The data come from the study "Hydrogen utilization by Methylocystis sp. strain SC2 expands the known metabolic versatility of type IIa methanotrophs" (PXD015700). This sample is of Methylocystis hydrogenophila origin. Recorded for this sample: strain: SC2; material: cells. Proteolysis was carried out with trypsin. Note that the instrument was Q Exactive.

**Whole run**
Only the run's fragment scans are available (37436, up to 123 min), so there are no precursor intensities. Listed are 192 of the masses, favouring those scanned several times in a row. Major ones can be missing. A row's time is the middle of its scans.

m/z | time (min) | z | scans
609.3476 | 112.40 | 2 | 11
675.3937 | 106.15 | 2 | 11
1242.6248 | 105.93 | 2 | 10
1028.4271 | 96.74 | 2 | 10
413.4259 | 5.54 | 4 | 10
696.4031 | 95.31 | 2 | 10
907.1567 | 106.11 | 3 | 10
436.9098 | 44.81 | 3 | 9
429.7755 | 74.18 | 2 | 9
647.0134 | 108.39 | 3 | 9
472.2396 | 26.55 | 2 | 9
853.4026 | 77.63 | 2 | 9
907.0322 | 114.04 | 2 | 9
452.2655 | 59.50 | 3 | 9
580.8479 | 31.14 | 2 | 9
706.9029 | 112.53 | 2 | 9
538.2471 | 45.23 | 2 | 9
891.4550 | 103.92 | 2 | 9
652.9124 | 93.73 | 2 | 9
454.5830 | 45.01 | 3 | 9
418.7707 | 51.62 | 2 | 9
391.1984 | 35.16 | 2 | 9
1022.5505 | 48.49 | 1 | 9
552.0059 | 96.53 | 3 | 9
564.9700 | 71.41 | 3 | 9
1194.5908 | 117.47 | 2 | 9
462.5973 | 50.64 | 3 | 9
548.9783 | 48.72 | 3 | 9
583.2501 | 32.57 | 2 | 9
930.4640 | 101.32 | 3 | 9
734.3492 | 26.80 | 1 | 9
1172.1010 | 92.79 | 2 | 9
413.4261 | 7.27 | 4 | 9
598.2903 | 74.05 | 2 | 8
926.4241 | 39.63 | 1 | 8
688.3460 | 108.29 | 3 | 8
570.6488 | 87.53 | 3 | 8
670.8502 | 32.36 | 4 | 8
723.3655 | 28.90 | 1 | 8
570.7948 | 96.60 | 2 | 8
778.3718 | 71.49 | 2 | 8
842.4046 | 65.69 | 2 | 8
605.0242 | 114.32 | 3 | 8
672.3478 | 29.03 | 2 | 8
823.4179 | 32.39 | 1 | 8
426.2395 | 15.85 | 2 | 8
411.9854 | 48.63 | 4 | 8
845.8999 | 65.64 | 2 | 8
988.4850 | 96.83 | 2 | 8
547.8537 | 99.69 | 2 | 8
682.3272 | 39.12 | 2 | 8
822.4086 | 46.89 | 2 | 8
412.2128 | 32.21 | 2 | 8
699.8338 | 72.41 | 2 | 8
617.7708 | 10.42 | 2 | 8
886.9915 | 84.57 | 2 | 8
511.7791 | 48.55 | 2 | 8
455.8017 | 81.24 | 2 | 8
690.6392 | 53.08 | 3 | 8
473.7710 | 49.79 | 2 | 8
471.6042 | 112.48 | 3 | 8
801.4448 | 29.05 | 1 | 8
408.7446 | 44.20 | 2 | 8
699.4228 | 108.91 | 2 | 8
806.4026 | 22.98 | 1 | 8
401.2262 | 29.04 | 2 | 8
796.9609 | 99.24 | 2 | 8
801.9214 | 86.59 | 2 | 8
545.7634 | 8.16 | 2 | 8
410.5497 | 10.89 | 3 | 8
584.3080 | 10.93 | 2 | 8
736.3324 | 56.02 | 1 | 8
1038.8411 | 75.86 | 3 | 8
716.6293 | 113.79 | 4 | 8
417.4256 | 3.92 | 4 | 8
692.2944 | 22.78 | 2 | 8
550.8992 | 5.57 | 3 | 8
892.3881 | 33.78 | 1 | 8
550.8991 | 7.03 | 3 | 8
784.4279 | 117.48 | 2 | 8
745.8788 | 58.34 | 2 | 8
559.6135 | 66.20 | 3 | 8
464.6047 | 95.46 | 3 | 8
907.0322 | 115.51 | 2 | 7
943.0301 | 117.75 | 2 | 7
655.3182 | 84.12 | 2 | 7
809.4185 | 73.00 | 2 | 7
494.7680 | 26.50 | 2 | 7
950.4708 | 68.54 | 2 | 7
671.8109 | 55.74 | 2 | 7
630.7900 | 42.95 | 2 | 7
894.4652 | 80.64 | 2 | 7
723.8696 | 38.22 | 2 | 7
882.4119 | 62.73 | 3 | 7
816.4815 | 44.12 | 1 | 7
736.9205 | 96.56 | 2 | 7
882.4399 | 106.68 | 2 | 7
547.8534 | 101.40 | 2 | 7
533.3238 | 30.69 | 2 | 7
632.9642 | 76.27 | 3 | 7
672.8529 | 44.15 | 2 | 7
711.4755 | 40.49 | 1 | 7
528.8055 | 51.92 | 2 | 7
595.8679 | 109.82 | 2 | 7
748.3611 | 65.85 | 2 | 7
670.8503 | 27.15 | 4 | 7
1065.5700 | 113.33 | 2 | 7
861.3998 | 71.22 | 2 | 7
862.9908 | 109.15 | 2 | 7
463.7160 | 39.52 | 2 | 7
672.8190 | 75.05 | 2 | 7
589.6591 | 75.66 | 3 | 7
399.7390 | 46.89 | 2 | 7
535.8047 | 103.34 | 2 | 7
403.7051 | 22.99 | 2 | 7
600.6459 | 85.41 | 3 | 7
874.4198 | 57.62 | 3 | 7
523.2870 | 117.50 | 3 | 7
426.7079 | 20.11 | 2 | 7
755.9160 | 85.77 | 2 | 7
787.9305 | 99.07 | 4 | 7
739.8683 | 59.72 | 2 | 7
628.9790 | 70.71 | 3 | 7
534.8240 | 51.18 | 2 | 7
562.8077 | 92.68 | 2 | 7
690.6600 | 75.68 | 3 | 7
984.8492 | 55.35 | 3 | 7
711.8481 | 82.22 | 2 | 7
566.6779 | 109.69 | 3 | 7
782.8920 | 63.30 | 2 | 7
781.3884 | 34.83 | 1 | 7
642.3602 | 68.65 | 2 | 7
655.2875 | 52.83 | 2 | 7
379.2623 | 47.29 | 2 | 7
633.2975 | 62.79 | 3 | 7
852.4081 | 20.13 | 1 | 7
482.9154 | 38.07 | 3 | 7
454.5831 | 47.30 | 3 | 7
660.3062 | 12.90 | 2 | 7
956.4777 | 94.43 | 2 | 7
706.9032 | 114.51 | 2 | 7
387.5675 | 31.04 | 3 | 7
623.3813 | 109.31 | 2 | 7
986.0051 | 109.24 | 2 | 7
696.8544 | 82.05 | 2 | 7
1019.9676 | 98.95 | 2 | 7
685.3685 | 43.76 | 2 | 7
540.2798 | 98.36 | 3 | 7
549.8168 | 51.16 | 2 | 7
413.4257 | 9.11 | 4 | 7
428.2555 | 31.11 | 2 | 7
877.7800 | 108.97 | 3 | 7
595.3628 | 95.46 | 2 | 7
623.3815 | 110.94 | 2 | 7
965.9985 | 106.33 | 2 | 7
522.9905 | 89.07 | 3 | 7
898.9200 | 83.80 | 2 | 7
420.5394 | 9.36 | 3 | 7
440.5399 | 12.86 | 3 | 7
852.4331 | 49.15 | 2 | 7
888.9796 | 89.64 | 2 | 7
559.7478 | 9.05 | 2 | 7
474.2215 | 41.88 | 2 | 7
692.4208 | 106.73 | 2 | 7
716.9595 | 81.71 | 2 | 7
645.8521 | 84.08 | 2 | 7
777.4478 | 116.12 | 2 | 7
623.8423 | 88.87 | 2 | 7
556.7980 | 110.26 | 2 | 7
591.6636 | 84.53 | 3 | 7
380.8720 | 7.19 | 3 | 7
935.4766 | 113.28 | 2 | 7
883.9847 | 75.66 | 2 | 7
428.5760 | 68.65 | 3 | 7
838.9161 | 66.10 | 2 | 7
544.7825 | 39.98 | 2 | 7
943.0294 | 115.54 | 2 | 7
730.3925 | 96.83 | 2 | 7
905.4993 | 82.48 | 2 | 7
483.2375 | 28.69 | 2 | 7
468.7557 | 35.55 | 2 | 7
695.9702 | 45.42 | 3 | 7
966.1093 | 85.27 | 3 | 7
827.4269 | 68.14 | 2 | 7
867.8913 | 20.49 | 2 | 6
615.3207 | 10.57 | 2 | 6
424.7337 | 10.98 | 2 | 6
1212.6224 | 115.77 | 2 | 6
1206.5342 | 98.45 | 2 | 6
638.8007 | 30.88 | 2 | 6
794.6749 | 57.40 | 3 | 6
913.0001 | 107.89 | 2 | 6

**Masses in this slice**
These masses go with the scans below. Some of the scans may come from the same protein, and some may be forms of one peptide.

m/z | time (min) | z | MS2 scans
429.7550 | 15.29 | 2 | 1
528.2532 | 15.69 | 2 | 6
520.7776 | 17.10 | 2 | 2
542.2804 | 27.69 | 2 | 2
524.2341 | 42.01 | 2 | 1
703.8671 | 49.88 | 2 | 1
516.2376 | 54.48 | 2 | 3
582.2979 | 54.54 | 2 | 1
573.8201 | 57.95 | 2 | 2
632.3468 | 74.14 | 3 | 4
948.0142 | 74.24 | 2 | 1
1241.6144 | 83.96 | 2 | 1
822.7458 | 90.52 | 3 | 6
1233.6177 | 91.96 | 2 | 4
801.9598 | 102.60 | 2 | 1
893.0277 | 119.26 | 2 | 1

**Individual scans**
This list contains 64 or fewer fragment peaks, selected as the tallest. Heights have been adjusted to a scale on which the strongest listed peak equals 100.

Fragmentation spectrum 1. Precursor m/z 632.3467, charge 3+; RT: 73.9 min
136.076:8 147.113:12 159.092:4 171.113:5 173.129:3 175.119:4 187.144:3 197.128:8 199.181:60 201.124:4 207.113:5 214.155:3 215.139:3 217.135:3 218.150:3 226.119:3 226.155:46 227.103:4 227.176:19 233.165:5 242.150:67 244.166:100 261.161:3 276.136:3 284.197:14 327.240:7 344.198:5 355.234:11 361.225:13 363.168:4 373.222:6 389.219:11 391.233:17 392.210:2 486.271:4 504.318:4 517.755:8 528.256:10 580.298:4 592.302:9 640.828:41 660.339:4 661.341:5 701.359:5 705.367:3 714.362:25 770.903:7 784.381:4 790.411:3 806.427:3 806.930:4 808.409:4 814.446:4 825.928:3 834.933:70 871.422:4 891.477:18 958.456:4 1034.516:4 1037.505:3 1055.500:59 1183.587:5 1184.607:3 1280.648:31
Rank 1: ILGALFPKPSSGFTSSTGK, probability 0.99
Ion assignments:
| m/z | ion |
|---|---|
| 147.113 | y1 |
| 392.210 | y4 |
| 580.298 | y6 |
| 784.381 | y8 |
| 871.422 | y9 |
| 958.456 | y10 |
| 1055.500 | y11 |
| 528.256 | y11++ |
| 1183.587 | y12 |
| 592.302 | y12++ |
| 1280.648 | y13 |
| 640.828 | y13++ |
| 714.362 | y14++ |
| 770.903 | y15++ |
| 806.427 | y16++ |
| 834.933 | y17++ |
| 891.477 | y18++ |
| 227.176 | b2 |
| 284.197 | b3 |
| 355.234 | b4 |
| 825.928 | y17-H2O++ |
| 199.181 | a2 |
| 327.240 | a4 |
| 171.113 | internal LG |
| 226.155 | internal PK |
| 233.165 | internal LF-CO |
| 242.150 | internal LGA |
| 261.161 | internal LF |
| 373.222 | internal FPK |
| 389.219 | internal GALF |
| 806.930 | y16++ isotope |

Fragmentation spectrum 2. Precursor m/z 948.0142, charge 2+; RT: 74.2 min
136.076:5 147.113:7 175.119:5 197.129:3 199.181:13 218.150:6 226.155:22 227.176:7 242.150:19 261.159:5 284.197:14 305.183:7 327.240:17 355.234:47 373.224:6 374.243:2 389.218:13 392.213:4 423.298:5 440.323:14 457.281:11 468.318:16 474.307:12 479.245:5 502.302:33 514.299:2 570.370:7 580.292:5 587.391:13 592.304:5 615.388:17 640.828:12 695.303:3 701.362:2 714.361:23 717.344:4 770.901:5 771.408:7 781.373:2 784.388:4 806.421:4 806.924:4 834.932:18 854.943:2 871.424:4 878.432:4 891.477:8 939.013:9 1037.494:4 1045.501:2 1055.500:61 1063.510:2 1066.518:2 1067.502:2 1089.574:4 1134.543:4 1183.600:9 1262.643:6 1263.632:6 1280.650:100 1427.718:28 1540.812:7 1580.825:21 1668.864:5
Same neutral mass as scan 1, at another charge and at about the same time. Recurring here: scan 1's y12++, y13, y13++, y14++, y15++, y16++, y17++ and y18++.
Rank 1: ILGALFPKPSSGFTSSTGK, probability 0.99
Ion assignments:
| m/z | ion |
|---|---|
| 147.113 | y1 |
| 305.183 | y3 |
| 392.213 | y4 |
| 479.245 | y5 |
| 580.292 | y6 |
| 784.388 | y8 |
| 871.424 | y9 |
| 1055.500 | y11 |
| 1183.600 | y12 |
| 592.304 | y12++ |
| 1280.650 | y13 |
| 640.828 | y13++ |
| 1427.718 | y14 |
| 714.361 | y14++ |
| 1540.812 | y15 |
| 770.901 | y15++ |
| 806.421 | y16++ |
| 1668.864 | y17 |
| 834.932 | y17++ |
| 891.477 | y18++ |
| 227.176 | b2 |
| 284.197 | b3 |
| 355.234 | b4 |
| 468.318 | b5 |
| 615.388 | b6 |
| 1037.494 | y11-H2O |
| 1262.643 | y13-H2O |
| 1263.632 | y13-NH3 |
| 199.181 | a2 |
| 327.240 | a4 |
| 440.323 | a5 |
| 587.391 | a6 |
| 939.013 | precursor-H2O++ |
| 226.155 | internal PK |
| 242.150 | internal LGA |
| 261.159 | internal LF |
| 373.224 | internal FPK |
| 389.218 | internal GALF |
| 771.408 | y15++ isotope |
| 806.924 | y16++ isotope |

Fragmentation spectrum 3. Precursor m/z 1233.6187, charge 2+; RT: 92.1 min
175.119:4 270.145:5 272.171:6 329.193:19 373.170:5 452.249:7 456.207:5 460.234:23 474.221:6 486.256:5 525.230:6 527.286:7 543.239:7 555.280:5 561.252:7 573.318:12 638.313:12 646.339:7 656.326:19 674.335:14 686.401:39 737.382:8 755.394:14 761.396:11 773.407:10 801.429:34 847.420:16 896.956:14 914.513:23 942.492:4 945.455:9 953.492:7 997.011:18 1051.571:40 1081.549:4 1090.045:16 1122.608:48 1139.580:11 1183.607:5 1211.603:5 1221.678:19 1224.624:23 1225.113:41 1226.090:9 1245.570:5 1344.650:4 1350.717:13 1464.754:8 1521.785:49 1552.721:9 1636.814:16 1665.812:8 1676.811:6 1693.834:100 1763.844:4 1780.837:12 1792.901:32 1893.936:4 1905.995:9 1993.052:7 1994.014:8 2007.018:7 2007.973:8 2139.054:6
Rank 1: TSVGESLVGDGNEVAHIDLIMGPR, probability 0.99
Ion assignments:
| m/z | ion |
|---|---|
| 175.119 | y1 |
| 272.171 | y2 |
| 329.193 | y3 |
| 460.234 | y4 |
| 573.318 | y5 |
| 686.401 | y6 |
| 801.429 | y7 |
| 914.513 | y8 |
| 1051.571 | y9 |
| 1122.608 | y10 |
| 1221.678 | y11 |
| 1350.717 | y12 |
| 1464.754 | y13 |
| 1521.785 | y14 |
| 761.396 | y14++ |
| 1636.814 | y15 |
| 1693.834 | y16 |
| 847.420 | y16++ |
| 1792.901 | y17 |
| 896.956 | y17++ |
| 1905.995 | y18 |
| 953.492 | y18++ |
| 997.011 | y19++ |
| 1090.045 | y21++ |
| 1139.580 | y22++ |
| 474.221 | b5 |
| 561.252 | b6 |
| 674.335 | b7 |
| 773.407 | b8 |
| 945.455 | b10 |
| 1245.570 | b13 |
| 1552.721 | b16 |
| 1665.812 | b17 |
| 1780.837 | b18 |
| 1893.936 | b19 |
| 2007.018 | b20 |
| 1676.811 | y16-NH3 |
| 270.145 | b3-H2O |
| 456.207 | b5-H2O |
| 543.239 | b6-H2O |
| 656.326 | b7-H2O |
| 755.394 | b8-H2O |
| 646.339 | a7 |
| 1224.624 | precursor-H2O++ |
| 1225.113 | precursor-NH3++ |
| 373.170 | internal SVGE |

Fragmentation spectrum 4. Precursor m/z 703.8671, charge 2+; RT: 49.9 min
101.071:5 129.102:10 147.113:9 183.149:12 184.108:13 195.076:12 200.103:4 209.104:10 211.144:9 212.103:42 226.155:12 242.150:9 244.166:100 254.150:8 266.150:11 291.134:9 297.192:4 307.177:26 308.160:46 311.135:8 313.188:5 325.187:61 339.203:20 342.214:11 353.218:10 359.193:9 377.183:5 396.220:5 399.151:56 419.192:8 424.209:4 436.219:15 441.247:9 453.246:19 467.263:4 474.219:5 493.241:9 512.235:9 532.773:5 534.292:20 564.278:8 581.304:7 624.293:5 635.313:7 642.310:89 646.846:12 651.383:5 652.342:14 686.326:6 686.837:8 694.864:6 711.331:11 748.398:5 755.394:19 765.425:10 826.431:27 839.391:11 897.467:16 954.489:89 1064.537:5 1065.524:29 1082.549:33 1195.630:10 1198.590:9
Rank 1: NPLQGAALPADDPK, probability 0.99
Ion assignments:
| m/z | ion |
|---|---|
| 147.113 | y1 |
| 244.166 | y2 |
| 359.193 | y3 |
| 474.219 | y4 |
| 642.310 | y6 |
| 755.394 | y7 |
| 826.431 | y8 |
| 897.467 | y9 |
| 954.489 | y10 |
| 1082.549 | y11 |
| 1195.630 | y12 |
| 646.846 | y13++ |
| 212.103 | b2 |
| 325.187 | b3 |
| 453.246 | b4 |
| 581.304 | b6 |
| 652.342 | b7 |
| 765.425 | b8 |
| 129.102 | y1-H2O |
| 226.155 | y2-H2O |
| 624.293 | y6-H2O |
| 1064.537 | y11-H2O |
| 1065.524 | y11-NH3 |
| 532.773 | y11-H2O++ |
| 195.076 | b2-NH3 |
| 307.177 | b3-H2O |
| 308.160 | b3-NH3 |
| 436.219 | b4-NH3 |
| 493.241 | b5-NH3 |
| 564.278 | b6-NH3 |
| 635.313 | b7-NH3 |
| 748.398 | b8-NH3 |
| 184.108 | a2 |
| 297.192 | a3 |
| 694.864 | precursor-H2O++ |
| 183.149 | internal PL-CO |
| 200.103 | internal GAA |
| 211.144 | internal PL |
| 242.150 | internal LQ |
| 313.188 | internal GAAL |
| 339.203 | internal PLQ |
| 353.218 | internal AALP |
| 399.151 | internal PADD |
| 467.263 | internal PLQGA |
| 101.071 | imm Q |

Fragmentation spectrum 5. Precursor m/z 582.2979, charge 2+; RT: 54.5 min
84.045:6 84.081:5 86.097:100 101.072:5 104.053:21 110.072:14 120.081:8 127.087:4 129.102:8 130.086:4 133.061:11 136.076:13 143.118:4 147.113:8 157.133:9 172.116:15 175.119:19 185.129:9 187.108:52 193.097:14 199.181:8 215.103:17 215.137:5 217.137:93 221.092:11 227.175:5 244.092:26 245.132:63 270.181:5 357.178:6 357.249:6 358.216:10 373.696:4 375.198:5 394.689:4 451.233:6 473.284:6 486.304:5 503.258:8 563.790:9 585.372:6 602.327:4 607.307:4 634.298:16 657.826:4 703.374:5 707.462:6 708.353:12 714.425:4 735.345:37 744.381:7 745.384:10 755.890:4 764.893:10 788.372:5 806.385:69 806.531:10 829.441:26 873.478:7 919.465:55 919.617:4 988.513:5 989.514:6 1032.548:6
Rank 1: MLIATMQAER, probability 0.99
Ion assignments:
| m/z | ion |
|---|---|
| 175.119 | y1 |
| 375.198 | y3 |
| 503.258 | y4 |
| 634.298 | y5 |
| 735.345 | y6 |
| 806.385 | y7 |
| 919.465 | y8 |
| 1032.548 | y9 |
| 245.132 | b2 |
| 358.216 | b3 |
| 788.372 | y7-H2O |
| 394.689 | y7-H2O++ |
| 451.233 | y8-H2O++ |
| 217.137 | a2 |
| 157.133 | internal IA-CO |
| 185.129 | internal IA |
| 199.181 | internal LI-CO |
| 227.175 | internal LI |
| 84.045 | imm E-H2O |
| 86.097 | imm L/I |
| 101.072 | imm Q |
| 104.053 | imm M |

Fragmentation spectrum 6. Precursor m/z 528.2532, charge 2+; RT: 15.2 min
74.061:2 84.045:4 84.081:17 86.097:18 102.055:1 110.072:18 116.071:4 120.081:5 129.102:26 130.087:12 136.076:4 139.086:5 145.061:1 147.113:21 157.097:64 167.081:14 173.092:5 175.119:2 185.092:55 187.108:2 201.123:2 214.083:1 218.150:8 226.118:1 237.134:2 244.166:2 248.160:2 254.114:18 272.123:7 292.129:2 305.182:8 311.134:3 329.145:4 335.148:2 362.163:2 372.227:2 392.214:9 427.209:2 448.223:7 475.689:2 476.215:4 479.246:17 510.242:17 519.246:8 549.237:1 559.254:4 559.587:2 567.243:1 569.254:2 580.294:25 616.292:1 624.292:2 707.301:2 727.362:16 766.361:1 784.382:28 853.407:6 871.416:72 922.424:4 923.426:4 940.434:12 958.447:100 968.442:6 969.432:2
Against scan 2, the neutral mass is about 839.52 Da lighter. Shared peaks include scan 2's y1, y3, y4, y5, y6, y8 and y9.
Rank 1: PSSGFTSSTGK, probability 0.99
Ion assignments:
| m/z | ion |
|---|---|
| 147.113 | y1 |
| 305.182 | y3 |
| 392.214 | y4 |
| 479.246 | y5 |
| 580.294 | y6 |
| 727.362 | y7 |
| 784.382 | y8 |
| 871.416 | y9 |
| 958.447 | y10 |
| 185.092 | b2 |
| 272.123 | b3 |
| 329.145 | b4 |
| 476.215 | b5 |
| 129.102 | y1-H2O |
| 130.087 | y1-NH3 |
| 187.108 | y2-NH3 |
| 853.407 | y9-H2O |
| 427.209 | y9-H2O++ |
| 940.434 | y10-H2O |
| 167.081 | b2-H2O |
| 254.114 | b3-H2O |
| 311.134 | b4-H2O |
| 559.254 | b6-H2O |
| 157.097 | a2 |
| 519.246 | precursor-H2O++ |
| 145.061 | internal SG |
| 292.129 | internal SGF |
| 74.061 | imm T |
| 84.081 | imm K-NH3 |
| 120.081 | imm F |

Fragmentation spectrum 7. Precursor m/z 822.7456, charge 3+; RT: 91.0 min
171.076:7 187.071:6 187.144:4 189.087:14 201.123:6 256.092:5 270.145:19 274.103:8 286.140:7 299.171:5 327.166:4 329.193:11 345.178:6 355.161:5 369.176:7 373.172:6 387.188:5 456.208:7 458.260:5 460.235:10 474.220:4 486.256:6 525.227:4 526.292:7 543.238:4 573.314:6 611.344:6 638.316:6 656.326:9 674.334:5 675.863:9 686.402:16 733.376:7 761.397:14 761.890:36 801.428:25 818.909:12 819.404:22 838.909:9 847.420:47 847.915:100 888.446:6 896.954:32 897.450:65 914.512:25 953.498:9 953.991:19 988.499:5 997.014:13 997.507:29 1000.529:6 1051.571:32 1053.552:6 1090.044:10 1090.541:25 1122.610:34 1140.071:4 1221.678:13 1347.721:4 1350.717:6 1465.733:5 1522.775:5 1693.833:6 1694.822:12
Same neutral mass as scan 3, at another charge. Recurring here: scan 3's y12, y14++, y16, y16++, y17++, y18++, y19++ and y21++.
Rank 1: TSVGESLVGDGNEVAHIDLIMGPR, probability 0.99
Ion assignments:
| m/z | ion |
|---|---|
| 329.193 | y3 |
| 460.235 | y4 |
| 573.314 | y5 |
| 686.402 | y6 |
| 801.428 | y7 |
| 914.512 | y8 |
| 1051.571 | y9 |
| 526.292 | y9++ |
| 1122.610 | y10 |
| 1221.678 | y11 |
| 611.344 | y11++ |
| 1350.717 | y12 |
| 675.863 | y12++ |
| 761.397 | y14++ |
| 818.909 | y15++ |
| 1693.833 | y16 |
| 847.420 | y16++ |
| 896.954 | y17++ |
| 953.498 | y18++ |
| 997.014 | y19++ |
| 1090.044 | y21++ |
| 189.087 | b2 |
| 345.178 | b4 |
| 474.220 | b5 |
| 674.334 | b7 |
| 838.909 | y16-NH3++ |
| 888.446 | y17-NH3++ |
| 988.499 | y19-NH3++ |
| 171.076 | b2-H2O |
| 270.145 | b3-H2O |
| 327.166 | b4-H2O |
| 456.208 | b5-H2O |
| 543.238 | b6-H2O |
| 656.326 | b7-H2O |
| 187.071 | internal GE |
| 201.123 | internal SL |
| 256.092 | internal GES-H2O |
| 274.103 | internal GES |
| 286.140 | internal VGE |
| 373.172 | internal SVGE |
| 387.188 | internal GESL |
| 819.404 | y15++ isotope |
| 897.450 | y17++ isotope |
| 997.507 | y19++ isotope |
| 1090.541 | y21++ isotope |

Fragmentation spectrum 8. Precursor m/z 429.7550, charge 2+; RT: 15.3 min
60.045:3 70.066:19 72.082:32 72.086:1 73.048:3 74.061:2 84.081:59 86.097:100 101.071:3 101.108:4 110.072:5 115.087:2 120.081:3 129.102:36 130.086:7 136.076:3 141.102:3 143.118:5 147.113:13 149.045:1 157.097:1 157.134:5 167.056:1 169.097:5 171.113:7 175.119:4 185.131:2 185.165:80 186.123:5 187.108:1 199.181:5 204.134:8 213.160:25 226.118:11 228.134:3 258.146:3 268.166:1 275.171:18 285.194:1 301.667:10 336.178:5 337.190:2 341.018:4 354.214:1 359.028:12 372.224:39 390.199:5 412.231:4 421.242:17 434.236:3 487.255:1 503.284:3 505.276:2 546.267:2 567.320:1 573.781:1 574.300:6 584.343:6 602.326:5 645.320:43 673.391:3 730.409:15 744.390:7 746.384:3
Rank 1: KGVAIDAGK, probability 0.99
Ion assignments:
| m/z | ion |
|---|---|
| 147.113 | y1 |
| 204.134 | y2 |
| 275.171 | y3 |
| 390.199 | y4 |
| 503.284 | y5 |
| 673.391 | y7 |
| 730.409 | y8 |
| 186.123 | b2 |
| 285.194 | b3 |
| 584.343 | b6 |
| 129.102 | y1-H2O |
| 130.086 | y1-NH3 |
| 187.108 | y2-NH3 |
| 258.146 | y3-NH3 |
| 169.097 | b2-NH3 |
| 268.166 | b3-NH3 |
| 567.320 | b6-NH3 |
| 101.108 | a1 |
| 421.242 | precursor-NH3++ |
| 228.134 | internal GVA |
| 72.082 | imm V |
| 84.081 | imm K-NH3 |
| 86.097 | imm L/I |
Further peaks fit a co-eluting peptide: LGSPAATSR [z=2] - b2 171.113, y1 175.119, y4 434.236, y5 505.276, y6 602.326, y8 746.384

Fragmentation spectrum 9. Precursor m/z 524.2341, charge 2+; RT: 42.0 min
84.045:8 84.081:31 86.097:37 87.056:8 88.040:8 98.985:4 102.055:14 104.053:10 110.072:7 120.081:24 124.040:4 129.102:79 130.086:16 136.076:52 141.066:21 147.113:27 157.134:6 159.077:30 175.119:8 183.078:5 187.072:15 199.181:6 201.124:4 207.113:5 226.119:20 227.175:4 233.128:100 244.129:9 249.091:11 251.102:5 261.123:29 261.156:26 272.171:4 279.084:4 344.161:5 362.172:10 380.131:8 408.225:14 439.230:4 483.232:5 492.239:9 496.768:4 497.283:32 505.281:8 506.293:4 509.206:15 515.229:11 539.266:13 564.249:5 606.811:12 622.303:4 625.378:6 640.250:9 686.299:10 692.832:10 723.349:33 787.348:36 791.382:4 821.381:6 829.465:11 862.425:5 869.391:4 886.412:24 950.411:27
Rank 1: PYTM[Oxidation]MFNK, probability 0.98
Ion assignments:
| m/z | ion |
|---|---|
| 147.113 | y1 |
| 261.156 | y2 |
| 408.225 | y3 |
| 539.266 | y4 |
| 686.299 | y5 |
| 787.348 | y6 |
| 950.411 | y7 |
| 261.123 | b2 |
| 362.172 | b3 |
| 509.206 | b4 |
| 640.250 | b5 |
| 129.102 | y1-H2O |
| 130.086 | y1-NH3 |
| 244.129 | y2-NH3 |
| 622.303 | y5-CH4SO |
| 723.349 | y6-CH4SO |
| 886.412 | y7-CH4SO |
| 344.161 | b3-H2O |
| 233.128 | a2 |
| 492.239 | precursor-CH4SO++ |
| 515.229 | precursor-H2O++ |
| 249.091 | internal TM[Oxidation] |
| 279.084 | internal M[Oxidation]M |
| 380.131 | internal TM[Oxidation]M |
| 84.081 | imm K-NH3 |
| 87.056 | imm N |
| 104.053 | imm M |
| 120.081 | imm F |
| 136.076 | imm Y |

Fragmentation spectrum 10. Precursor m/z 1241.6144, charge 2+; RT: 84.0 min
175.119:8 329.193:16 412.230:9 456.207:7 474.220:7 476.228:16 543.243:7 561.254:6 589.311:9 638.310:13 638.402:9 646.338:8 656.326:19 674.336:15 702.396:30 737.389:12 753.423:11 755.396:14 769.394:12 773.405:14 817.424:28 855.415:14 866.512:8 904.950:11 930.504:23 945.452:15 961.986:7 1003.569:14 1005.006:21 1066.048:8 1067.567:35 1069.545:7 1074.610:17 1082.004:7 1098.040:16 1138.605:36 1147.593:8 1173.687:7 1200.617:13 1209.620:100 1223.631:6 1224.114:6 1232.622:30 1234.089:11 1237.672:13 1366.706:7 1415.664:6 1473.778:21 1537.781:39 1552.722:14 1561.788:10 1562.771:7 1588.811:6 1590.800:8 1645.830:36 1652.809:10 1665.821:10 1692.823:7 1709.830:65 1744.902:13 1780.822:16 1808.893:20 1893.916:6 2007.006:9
Relative to scan 3, this peptide measures about 15.99 Da heavier. Recurring here: that scan's b10, b16, b17, b18, b19, b20, y1 and y3. Moved by the same mass: scan 3's y4 to 476.228, y5 to 589.311, y6 to 702.396, y7 to 817.424, y8 to 930.504.
Rank 1: TSVGESLVGDGNEVAHIDLIM[Oxidation]GPR, probability 0.99
Ion assignments:
| m/z | ion |
|---|---|
| 175.119 | y1 |
| 329.193 | y3 |
| 476.228 | y4 |
| 589.311 | y5 |
| 702.396 | y6 |
| 817.424 | y7 |
| 930.504 | y8 |
| 1067.567 | y9 |
| 1138.605 | y10 |
| 1237.672 | y11 |
| 1366.706 | y12 |
| 1537.781 | y14 |
| 769.394 | y14++ |
| 1652.809 | y15 |
| 1709.830 | y16 |
| 855.415 | y16++ |
| 1808.893 | y17 |
| 904.950 | y17++ |
| 1005.006 | y19++ |
| 1098.040 | y21++ |
| 474.220 | b5 |
| 561.254 | b6 |
| 674.336 | b7 |
| 773.405 | b8 |
| 945.452 | b10 |
| 1415.664 | b15 |
| 1552.722 | b16 |
| 1665.821 | b17 |
| 1780.822 | b18 |
| 1893.916 | b19 |
| 2007.006 | b20 |
| 412.230 | y4-CH4SO |
| 638.402 | y6-CH4SO |
| 753.423 | y7-CH4SO |
| 866.512 | y8-CH4SO |
| 1003.569 | y9-CH4SO |
| 1074.610 | y10-CH4SO |
| 1473.778 | y14-CH4SO |
| 737.389 | y14-CH4SO++ |
| 1588.811 | y15-CH4SO |
| 1645.830 | y16-CH4SO |
| 1744.902 | y17-CH4SO |
| 1066.048 | y21-CH4SO++ |
| 456.207 | b5-H2O |
| 543.243 | b6-H2O |
| 656.326 | b7-H2O |
| 755.396 | b8-H2O |
| 646.338 | a7 |
| 1209.620 | precursor-CH4SO++ |
| 1232.622 | precursor-H2O++ |

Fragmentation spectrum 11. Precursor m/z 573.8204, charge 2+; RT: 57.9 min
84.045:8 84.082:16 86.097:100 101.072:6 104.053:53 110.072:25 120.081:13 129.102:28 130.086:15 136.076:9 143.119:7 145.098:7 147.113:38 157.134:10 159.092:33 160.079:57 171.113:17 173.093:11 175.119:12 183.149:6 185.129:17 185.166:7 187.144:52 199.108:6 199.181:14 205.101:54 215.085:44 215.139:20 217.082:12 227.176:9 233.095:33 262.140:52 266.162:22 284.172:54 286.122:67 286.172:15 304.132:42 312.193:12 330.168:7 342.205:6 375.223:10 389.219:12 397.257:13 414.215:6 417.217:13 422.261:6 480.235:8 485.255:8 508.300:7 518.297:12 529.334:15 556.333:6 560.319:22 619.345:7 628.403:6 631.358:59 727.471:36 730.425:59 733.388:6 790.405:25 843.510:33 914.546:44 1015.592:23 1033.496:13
Rank 1: MTALVAYIHK, probability 0.99
Ion assignments:
| m/z | ion |
|---|---|
| 147.113 | y1 |
| 284.172 | y2 |
| 397.257 | y3 |
| 560.319 | y4 |
| 631.358 | y5 |
| 730.425 | y6 |
| 843.510 | y7 |
| 422.261 | y7++ |
| 914.546 | y8 |
| 1015.592 | y9 |
| 508.300 | y9++ |
| 233.095 | b2 |
| 304.132 | b3 |
| 417.217 | b4 |
| 129.102 | y1-H2O |
| 130.086 | y1-NH3 |
| 266.162 | y2-H2O |
| 215.085 | b2-H2O |
| 286.122 | b3-H2O |
| 205.101 | a2 |
| 389.219 | a4 |
| 143.119 | internal VA-CO |
| 145.098 | internal TA-CO |
| 157.134 | internal AL-CO |
| 171.113 | internal VA |
| 173.093 | internal TA |
| 185.129 | internal AL |
| 414.215 | internal YIH |
| 485.255 | internal AYIH |
| 84.082 | imm K-NH3 |
| 86.097 | imm L/I |
| 104.053 | imm M |
| 110.072 | imm H |
| 136.076 | imm Y |

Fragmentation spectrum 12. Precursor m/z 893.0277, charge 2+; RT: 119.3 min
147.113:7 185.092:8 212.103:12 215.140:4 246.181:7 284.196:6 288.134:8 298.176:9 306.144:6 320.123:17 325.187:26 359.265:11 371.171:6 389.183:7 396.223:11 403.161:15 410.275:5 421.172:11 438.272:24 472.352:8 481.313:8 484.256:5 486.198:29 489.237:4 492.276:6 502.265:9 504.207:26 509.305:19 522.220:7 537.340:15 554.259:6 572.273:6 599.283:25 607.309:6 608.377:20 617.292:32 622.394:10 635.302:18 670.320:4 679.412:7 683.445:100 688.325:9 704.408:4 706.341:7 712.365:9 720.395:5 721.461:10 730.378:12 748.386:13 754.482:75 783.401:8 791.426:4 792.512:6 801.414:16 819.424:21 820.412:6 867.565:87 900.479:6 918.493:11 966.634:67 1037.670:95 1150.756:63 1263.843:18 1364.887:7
Rank 1: DGFTTLLAVIAPNLLVK, probability 0.99
Ion assignments:
| m/z | ion |
|---|---|
| 147.113 | y1 |
| 246.181 | y2 |
| 359.265 | y3 |
| 472.352 | y4 |
| 683.445 | y6 |
| 754.482 | y7 |
| 867.565 | y8 |
| 966.634 | y9 |
| 1037.670 | y10 |
| 1150.756 | y11 |
| 1263.843 | y12 |
| 1364.887 | y13 |
| 320.123 | b3 |
| 421.172 | b4 |
| 522.220 | b5 |
| 635.302 | b6 |
| 748.386 | b7 |
| 819.424 | b8 |
| 918.493 | b9 |
| 403.161 | b4-H2O |
| 504.207 | b5-H2O |
| 617.292 | b6-H2O |
| 730.378 | b7-H2O |
| 801.414 | b8-H2O |
| 900.479 | b9-H2O |
| 607.309 | a6 |
| 720.395 | a7 |
| 791.426 | a8 |
| 212.103 | internal PN |
| 215.140 | internal TL |
| 284.196 | internal LAV |
| 288.134 | internal GFT-H2O |
| 306.144 | internal GFT |
| 325.187 | internal PNL |
| 396.223 | internal IAPN |
| 438.272 | internal PNLL |
| 537.340 | internal PNLLV |

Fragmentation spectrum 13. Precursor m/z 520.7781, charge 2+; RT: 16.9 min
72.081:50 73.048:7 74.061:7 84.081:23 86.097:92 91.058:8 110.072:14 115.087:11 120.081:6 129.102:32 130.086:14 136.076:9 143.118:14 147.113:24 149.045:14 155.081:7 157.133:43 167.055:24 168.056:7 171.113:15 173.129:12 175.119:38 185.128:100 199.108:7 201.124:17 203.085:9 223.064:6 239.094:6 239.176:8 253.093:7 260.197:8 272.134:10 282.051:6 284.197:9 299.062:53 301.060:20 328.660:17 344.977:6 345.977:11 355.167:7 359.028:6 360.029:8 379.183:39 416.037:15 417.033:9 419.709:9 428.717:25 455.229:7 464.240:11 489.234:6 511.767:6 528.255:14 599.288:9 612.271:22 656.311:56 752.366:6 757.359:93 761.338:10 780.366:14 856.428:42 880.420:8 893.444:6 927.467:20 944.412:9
Rank 1: IAVSAGYGFR, probability 0.35
Ion assignments:
| m/z | ion |
|---|---|
| 175.119 | y1 |
| 599.288 | y5 |
| 757.359 | y7 |
| 379.183 | y7++ |
| 856.428 | y8 |
| 428.717 | y8++ |
| 927.467 | y9 |
| 464.240 | y9++ |
| 185.128 | b2 |
| 284.197 | b3 |
| 419.709 | y8-H2O++ |
| 455.229 | y9-H2O++ |
| 157.133 | a2 |
| 511.767 | precursor-H2O++ |
| 143.118 | internal AV-CO |
| 171.113 | internal AV |
| 72.081 | imm V |
| 86.097 | imm L/I |
| 120.081 | imm F |
| 136.076 | imm Y |

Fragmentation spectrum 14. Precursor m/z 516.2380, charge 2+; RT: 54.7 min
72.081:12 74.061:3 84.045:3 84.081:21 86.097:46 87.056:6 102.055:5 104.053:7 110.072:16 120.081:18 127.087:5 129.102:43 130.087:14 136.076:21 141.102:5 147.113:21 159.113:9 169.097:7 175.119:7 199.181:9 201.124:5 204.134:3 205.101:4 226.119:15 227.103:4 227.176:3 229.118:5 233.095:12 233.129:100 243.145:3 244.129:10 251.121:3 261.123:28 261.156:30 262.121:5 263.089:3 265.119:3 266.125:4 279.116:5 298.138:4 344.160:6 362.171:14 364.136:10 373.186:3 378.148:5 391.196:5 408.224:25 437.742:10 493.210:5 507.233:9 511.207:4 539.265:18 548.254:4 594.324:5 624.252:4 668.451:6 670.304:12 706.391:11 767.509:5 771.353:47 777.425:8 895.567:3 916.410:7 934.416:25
Relative to scan 9, this peptide measures about 15.99 Da lighter. Shared peaks include scan 9's b2, b3, y1, y2, y3 and y4. Shifted by that mass: that scan's b4 to 493.210, b5 to 624.252, y5 to 670.304, y6 to 771.353, y7 to 934.416.
Rank 1: PYTMMFNK, probability 0.99
Ion assignments:
| m/z | ion |
|---|---|
| 147.113 | y1 |
| 261.156 | y2 |
| 408.224 | y3 |
| 539.265 | y4 |
| 670.304 | y5 |
| 771.353 | y6 |
| 934.416 | y7 |
| 261.123 | b2 |
| 362.171 | b3 |
| 493.210 | b4 |
| 624.252 | b5 |
| 129.102 | y1-H2O |
| 130.087 | y1-NH3 |
| 243.145 | y2-H2O |
| 244.129 | y2-NH3 |
| 391.196 | y3-NH3 |
| 916.410 | y7-H2O |
| 344.160 | b3-H2O |
| 233.129 | a2 |
| 507.233 | precursor-H2O++ |
| 205.101 | internal TM-CO |
| 233.095 | internal TM |
| 251.121 | internal MF-CO |
| 263.089 | internal MM |
| 265.119 | internal YT |
| 279.116 | internal MF |
| 364.136 | internal TMM |
| 511.207 | internal TMMF |
| 74.061 | imm T |
| 84.081 | imm K-NH3 |
| 87.056 | imm N |
| 104.053 | imm M |
| 120.081 | imm F |
| 136.076 | imm Y |

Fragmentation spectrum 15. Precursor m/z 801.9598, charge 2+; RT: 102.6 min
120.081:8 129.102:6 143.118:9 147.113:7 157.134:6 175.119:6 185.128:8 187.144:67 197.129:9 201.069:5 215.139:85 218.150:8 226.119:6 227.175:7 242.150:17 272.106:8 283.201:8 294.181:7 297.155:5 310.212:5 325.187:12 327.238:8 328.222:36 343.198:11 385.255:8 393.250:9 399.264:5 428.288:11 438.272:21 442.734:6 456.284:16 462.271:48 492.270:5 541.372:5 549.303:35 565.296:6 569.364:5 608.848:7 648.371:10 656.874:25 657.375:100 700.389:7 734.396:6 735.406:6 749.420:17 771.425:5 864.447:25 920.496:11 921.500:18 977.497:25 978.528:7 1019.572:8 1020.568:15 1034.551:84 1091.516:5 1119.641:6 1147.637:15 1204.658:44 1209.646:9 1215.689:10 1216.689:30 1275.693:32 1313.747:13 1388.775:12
Rank 1: TLLAGIGIDTVSPFAK, probability 0.99
Ion assignments:
| m/z | ion |
|---|---|
| 147.113 | y1 |
| 218.150 | y2 |
| 462.271 | y4 |
| 549.303 | y5 |
| 648.371 | y6 |
| 749.420 | y7 |
| 864.447 | y8 |
| 1034.551 | y10 |
| 1147.637 | y11 |
| 1204.658 | y12 |
| 1275.693 | y13 |
| 1388.775 | y14 |
| 215.139 | b2 |
| 328.222 | b3 |
| 399.264 | b4 |
| 456.284 | b5 |
| 569.364 | b6 |
| 129.102 | y1-H2O |
| 197.129 | b2-H2O |
| 310.212 | b3-H2O |
| 438.272 | b5-H2O |
| 187.144 | a2 |
| 428.288 | a5 |
| 541.372 | a6 |
| 157.134 | internal LA-CO |
| 185.128 | internal LA |
| 227.175 | internal LL |
| 242.150 | internal LAG |
| 120.081 | imm F |

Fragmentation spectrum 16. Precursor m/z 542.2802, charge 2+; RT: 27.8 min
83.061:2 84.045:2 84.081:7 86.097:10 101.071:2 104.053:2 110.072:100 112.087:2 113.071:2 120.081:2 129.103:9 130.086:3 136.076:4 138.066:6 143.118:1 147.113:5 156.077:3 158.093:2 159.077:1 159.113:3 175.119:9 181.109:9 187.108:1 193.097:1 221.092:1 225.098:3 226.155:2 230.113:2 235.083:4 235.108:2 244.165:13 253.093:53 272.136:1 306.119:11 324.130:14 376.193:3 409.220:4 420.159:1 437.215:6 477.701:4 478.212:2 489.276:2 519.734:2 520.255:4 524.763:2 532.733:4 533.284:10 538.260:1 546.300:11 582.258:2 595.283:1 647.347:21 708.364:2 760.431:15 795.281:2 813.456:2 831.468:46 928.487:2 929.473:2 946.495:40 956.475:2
Rank 1: HDALTGLSNR, probability 0.99
Ion assignments:
| m/z | ion |
|---|---|
| 175.119 | y1 |
| 376.193 | y3 |
| 489.276 | y4 |
| 546.300 | y5 |
| 647.347 | y6 |
| 760.431 | y7 |
| 831.468 | y8 |
| 946.495 | y9 |
| 253.093 | b2 |
| 324.130 | b3 |
| 437.215 | b4 |
| 538.260 | b5 |
| 595.283 | b6 |
| 708.364 | b7 |
| 158.093 | y1-NH3 |
| 272.136 | y2-NH3 |
| 813.456 | y8-H2O |
| 928.487 | y9-H2O |
| 929.473 | y9-NH3 |
| 235.083 | b2-H2O |
| 306.119 | b3-H2O |
| 520.255 | b5-H2O |
| 225.098 | a2 |
| 409.220 | a4 |
| 159.077 | internal TG |
| 86.097 | imm L/I |
| 110.072 | imm H |
| 112.087 | imm R-NH3 |

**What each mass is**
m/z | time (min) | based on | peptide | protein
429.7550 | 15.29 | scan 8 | KGVAIDAGK | Cytochrome C (A0ABX6EMV4)
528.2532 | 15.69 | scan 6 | PSSGFTSSTGK | fae
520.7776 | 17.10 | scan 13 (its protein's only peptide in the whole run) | IAVSAGYGFR (only a guess) | Uncharacterized protein (A0A9W6GYH0), if the peptide is right (rests on one peptide)
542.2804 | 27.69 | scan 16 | HDALTGLSNR | GGDEF domain-containing protein (A0ABX6ELD5)
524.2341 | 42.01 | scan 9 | PYTM[Oxidation]MFNK | fae
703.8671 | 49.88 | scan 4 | NPLQGAALPADDPK | Cytochrome C (A0ABX6EMV4)
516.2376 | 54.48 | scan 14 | PYTMMFNK | fae
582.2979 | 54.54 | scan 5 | MLIATMQAER | GGDEF domain-containing protein (A0ABX6ELD5)
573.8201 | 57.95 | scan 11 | MTALVAYIHK | Cytochrome C (A0ABX6EMV4)
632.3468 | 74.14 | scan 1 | ILGALFPKPSSGFTSSTGK | fae
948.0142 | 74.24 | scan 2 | ILGALFPKPSSGFTSSTGK | fae
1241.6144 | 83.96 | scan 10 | TSVGESLVGDGNEVAHIDLIM[Oxidation]GPR | fae
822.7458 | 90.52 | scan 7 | TSVGESLVGDGNEVAHIDLIMGPR | fae
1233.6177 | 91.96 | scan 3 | TSVGESLVGDGNEVAHIDLIMGPR | fae
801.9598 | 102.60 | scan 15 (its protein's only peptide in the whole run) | TLLAGIGIDTVSPFAK | Ammonium transporter (A0ABX6EDU4) (rests on one peptide)
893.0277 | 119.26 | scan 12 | DGFTTLLAVIAPNLLVK | a variant or close relative of fae

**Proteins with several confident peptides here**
- Scans 1, 2, 3, 6, 7, 9, 10, 12 and 14: 5 peptides of Formaldehyde-activating enzyme (fae, A0ABX6EJI5, Methylocystis rosea) or of its close relatives.
- Scans 4, 8 and 11: 3 peptides of Cytochrome C (F7D13_15300, A0ABX6EMV4, Methylocystis rosea). These scans cover residues 97-120 and 123-131 of its 132 residues.
- Scans 5 and 16: 2 peptides of GGDEF domain-containing protein (F7D13_15565, A0ABX6ELD5, Methylocystis rosea). These scans cover residues 203-212 and 220-229 of its 403 residues.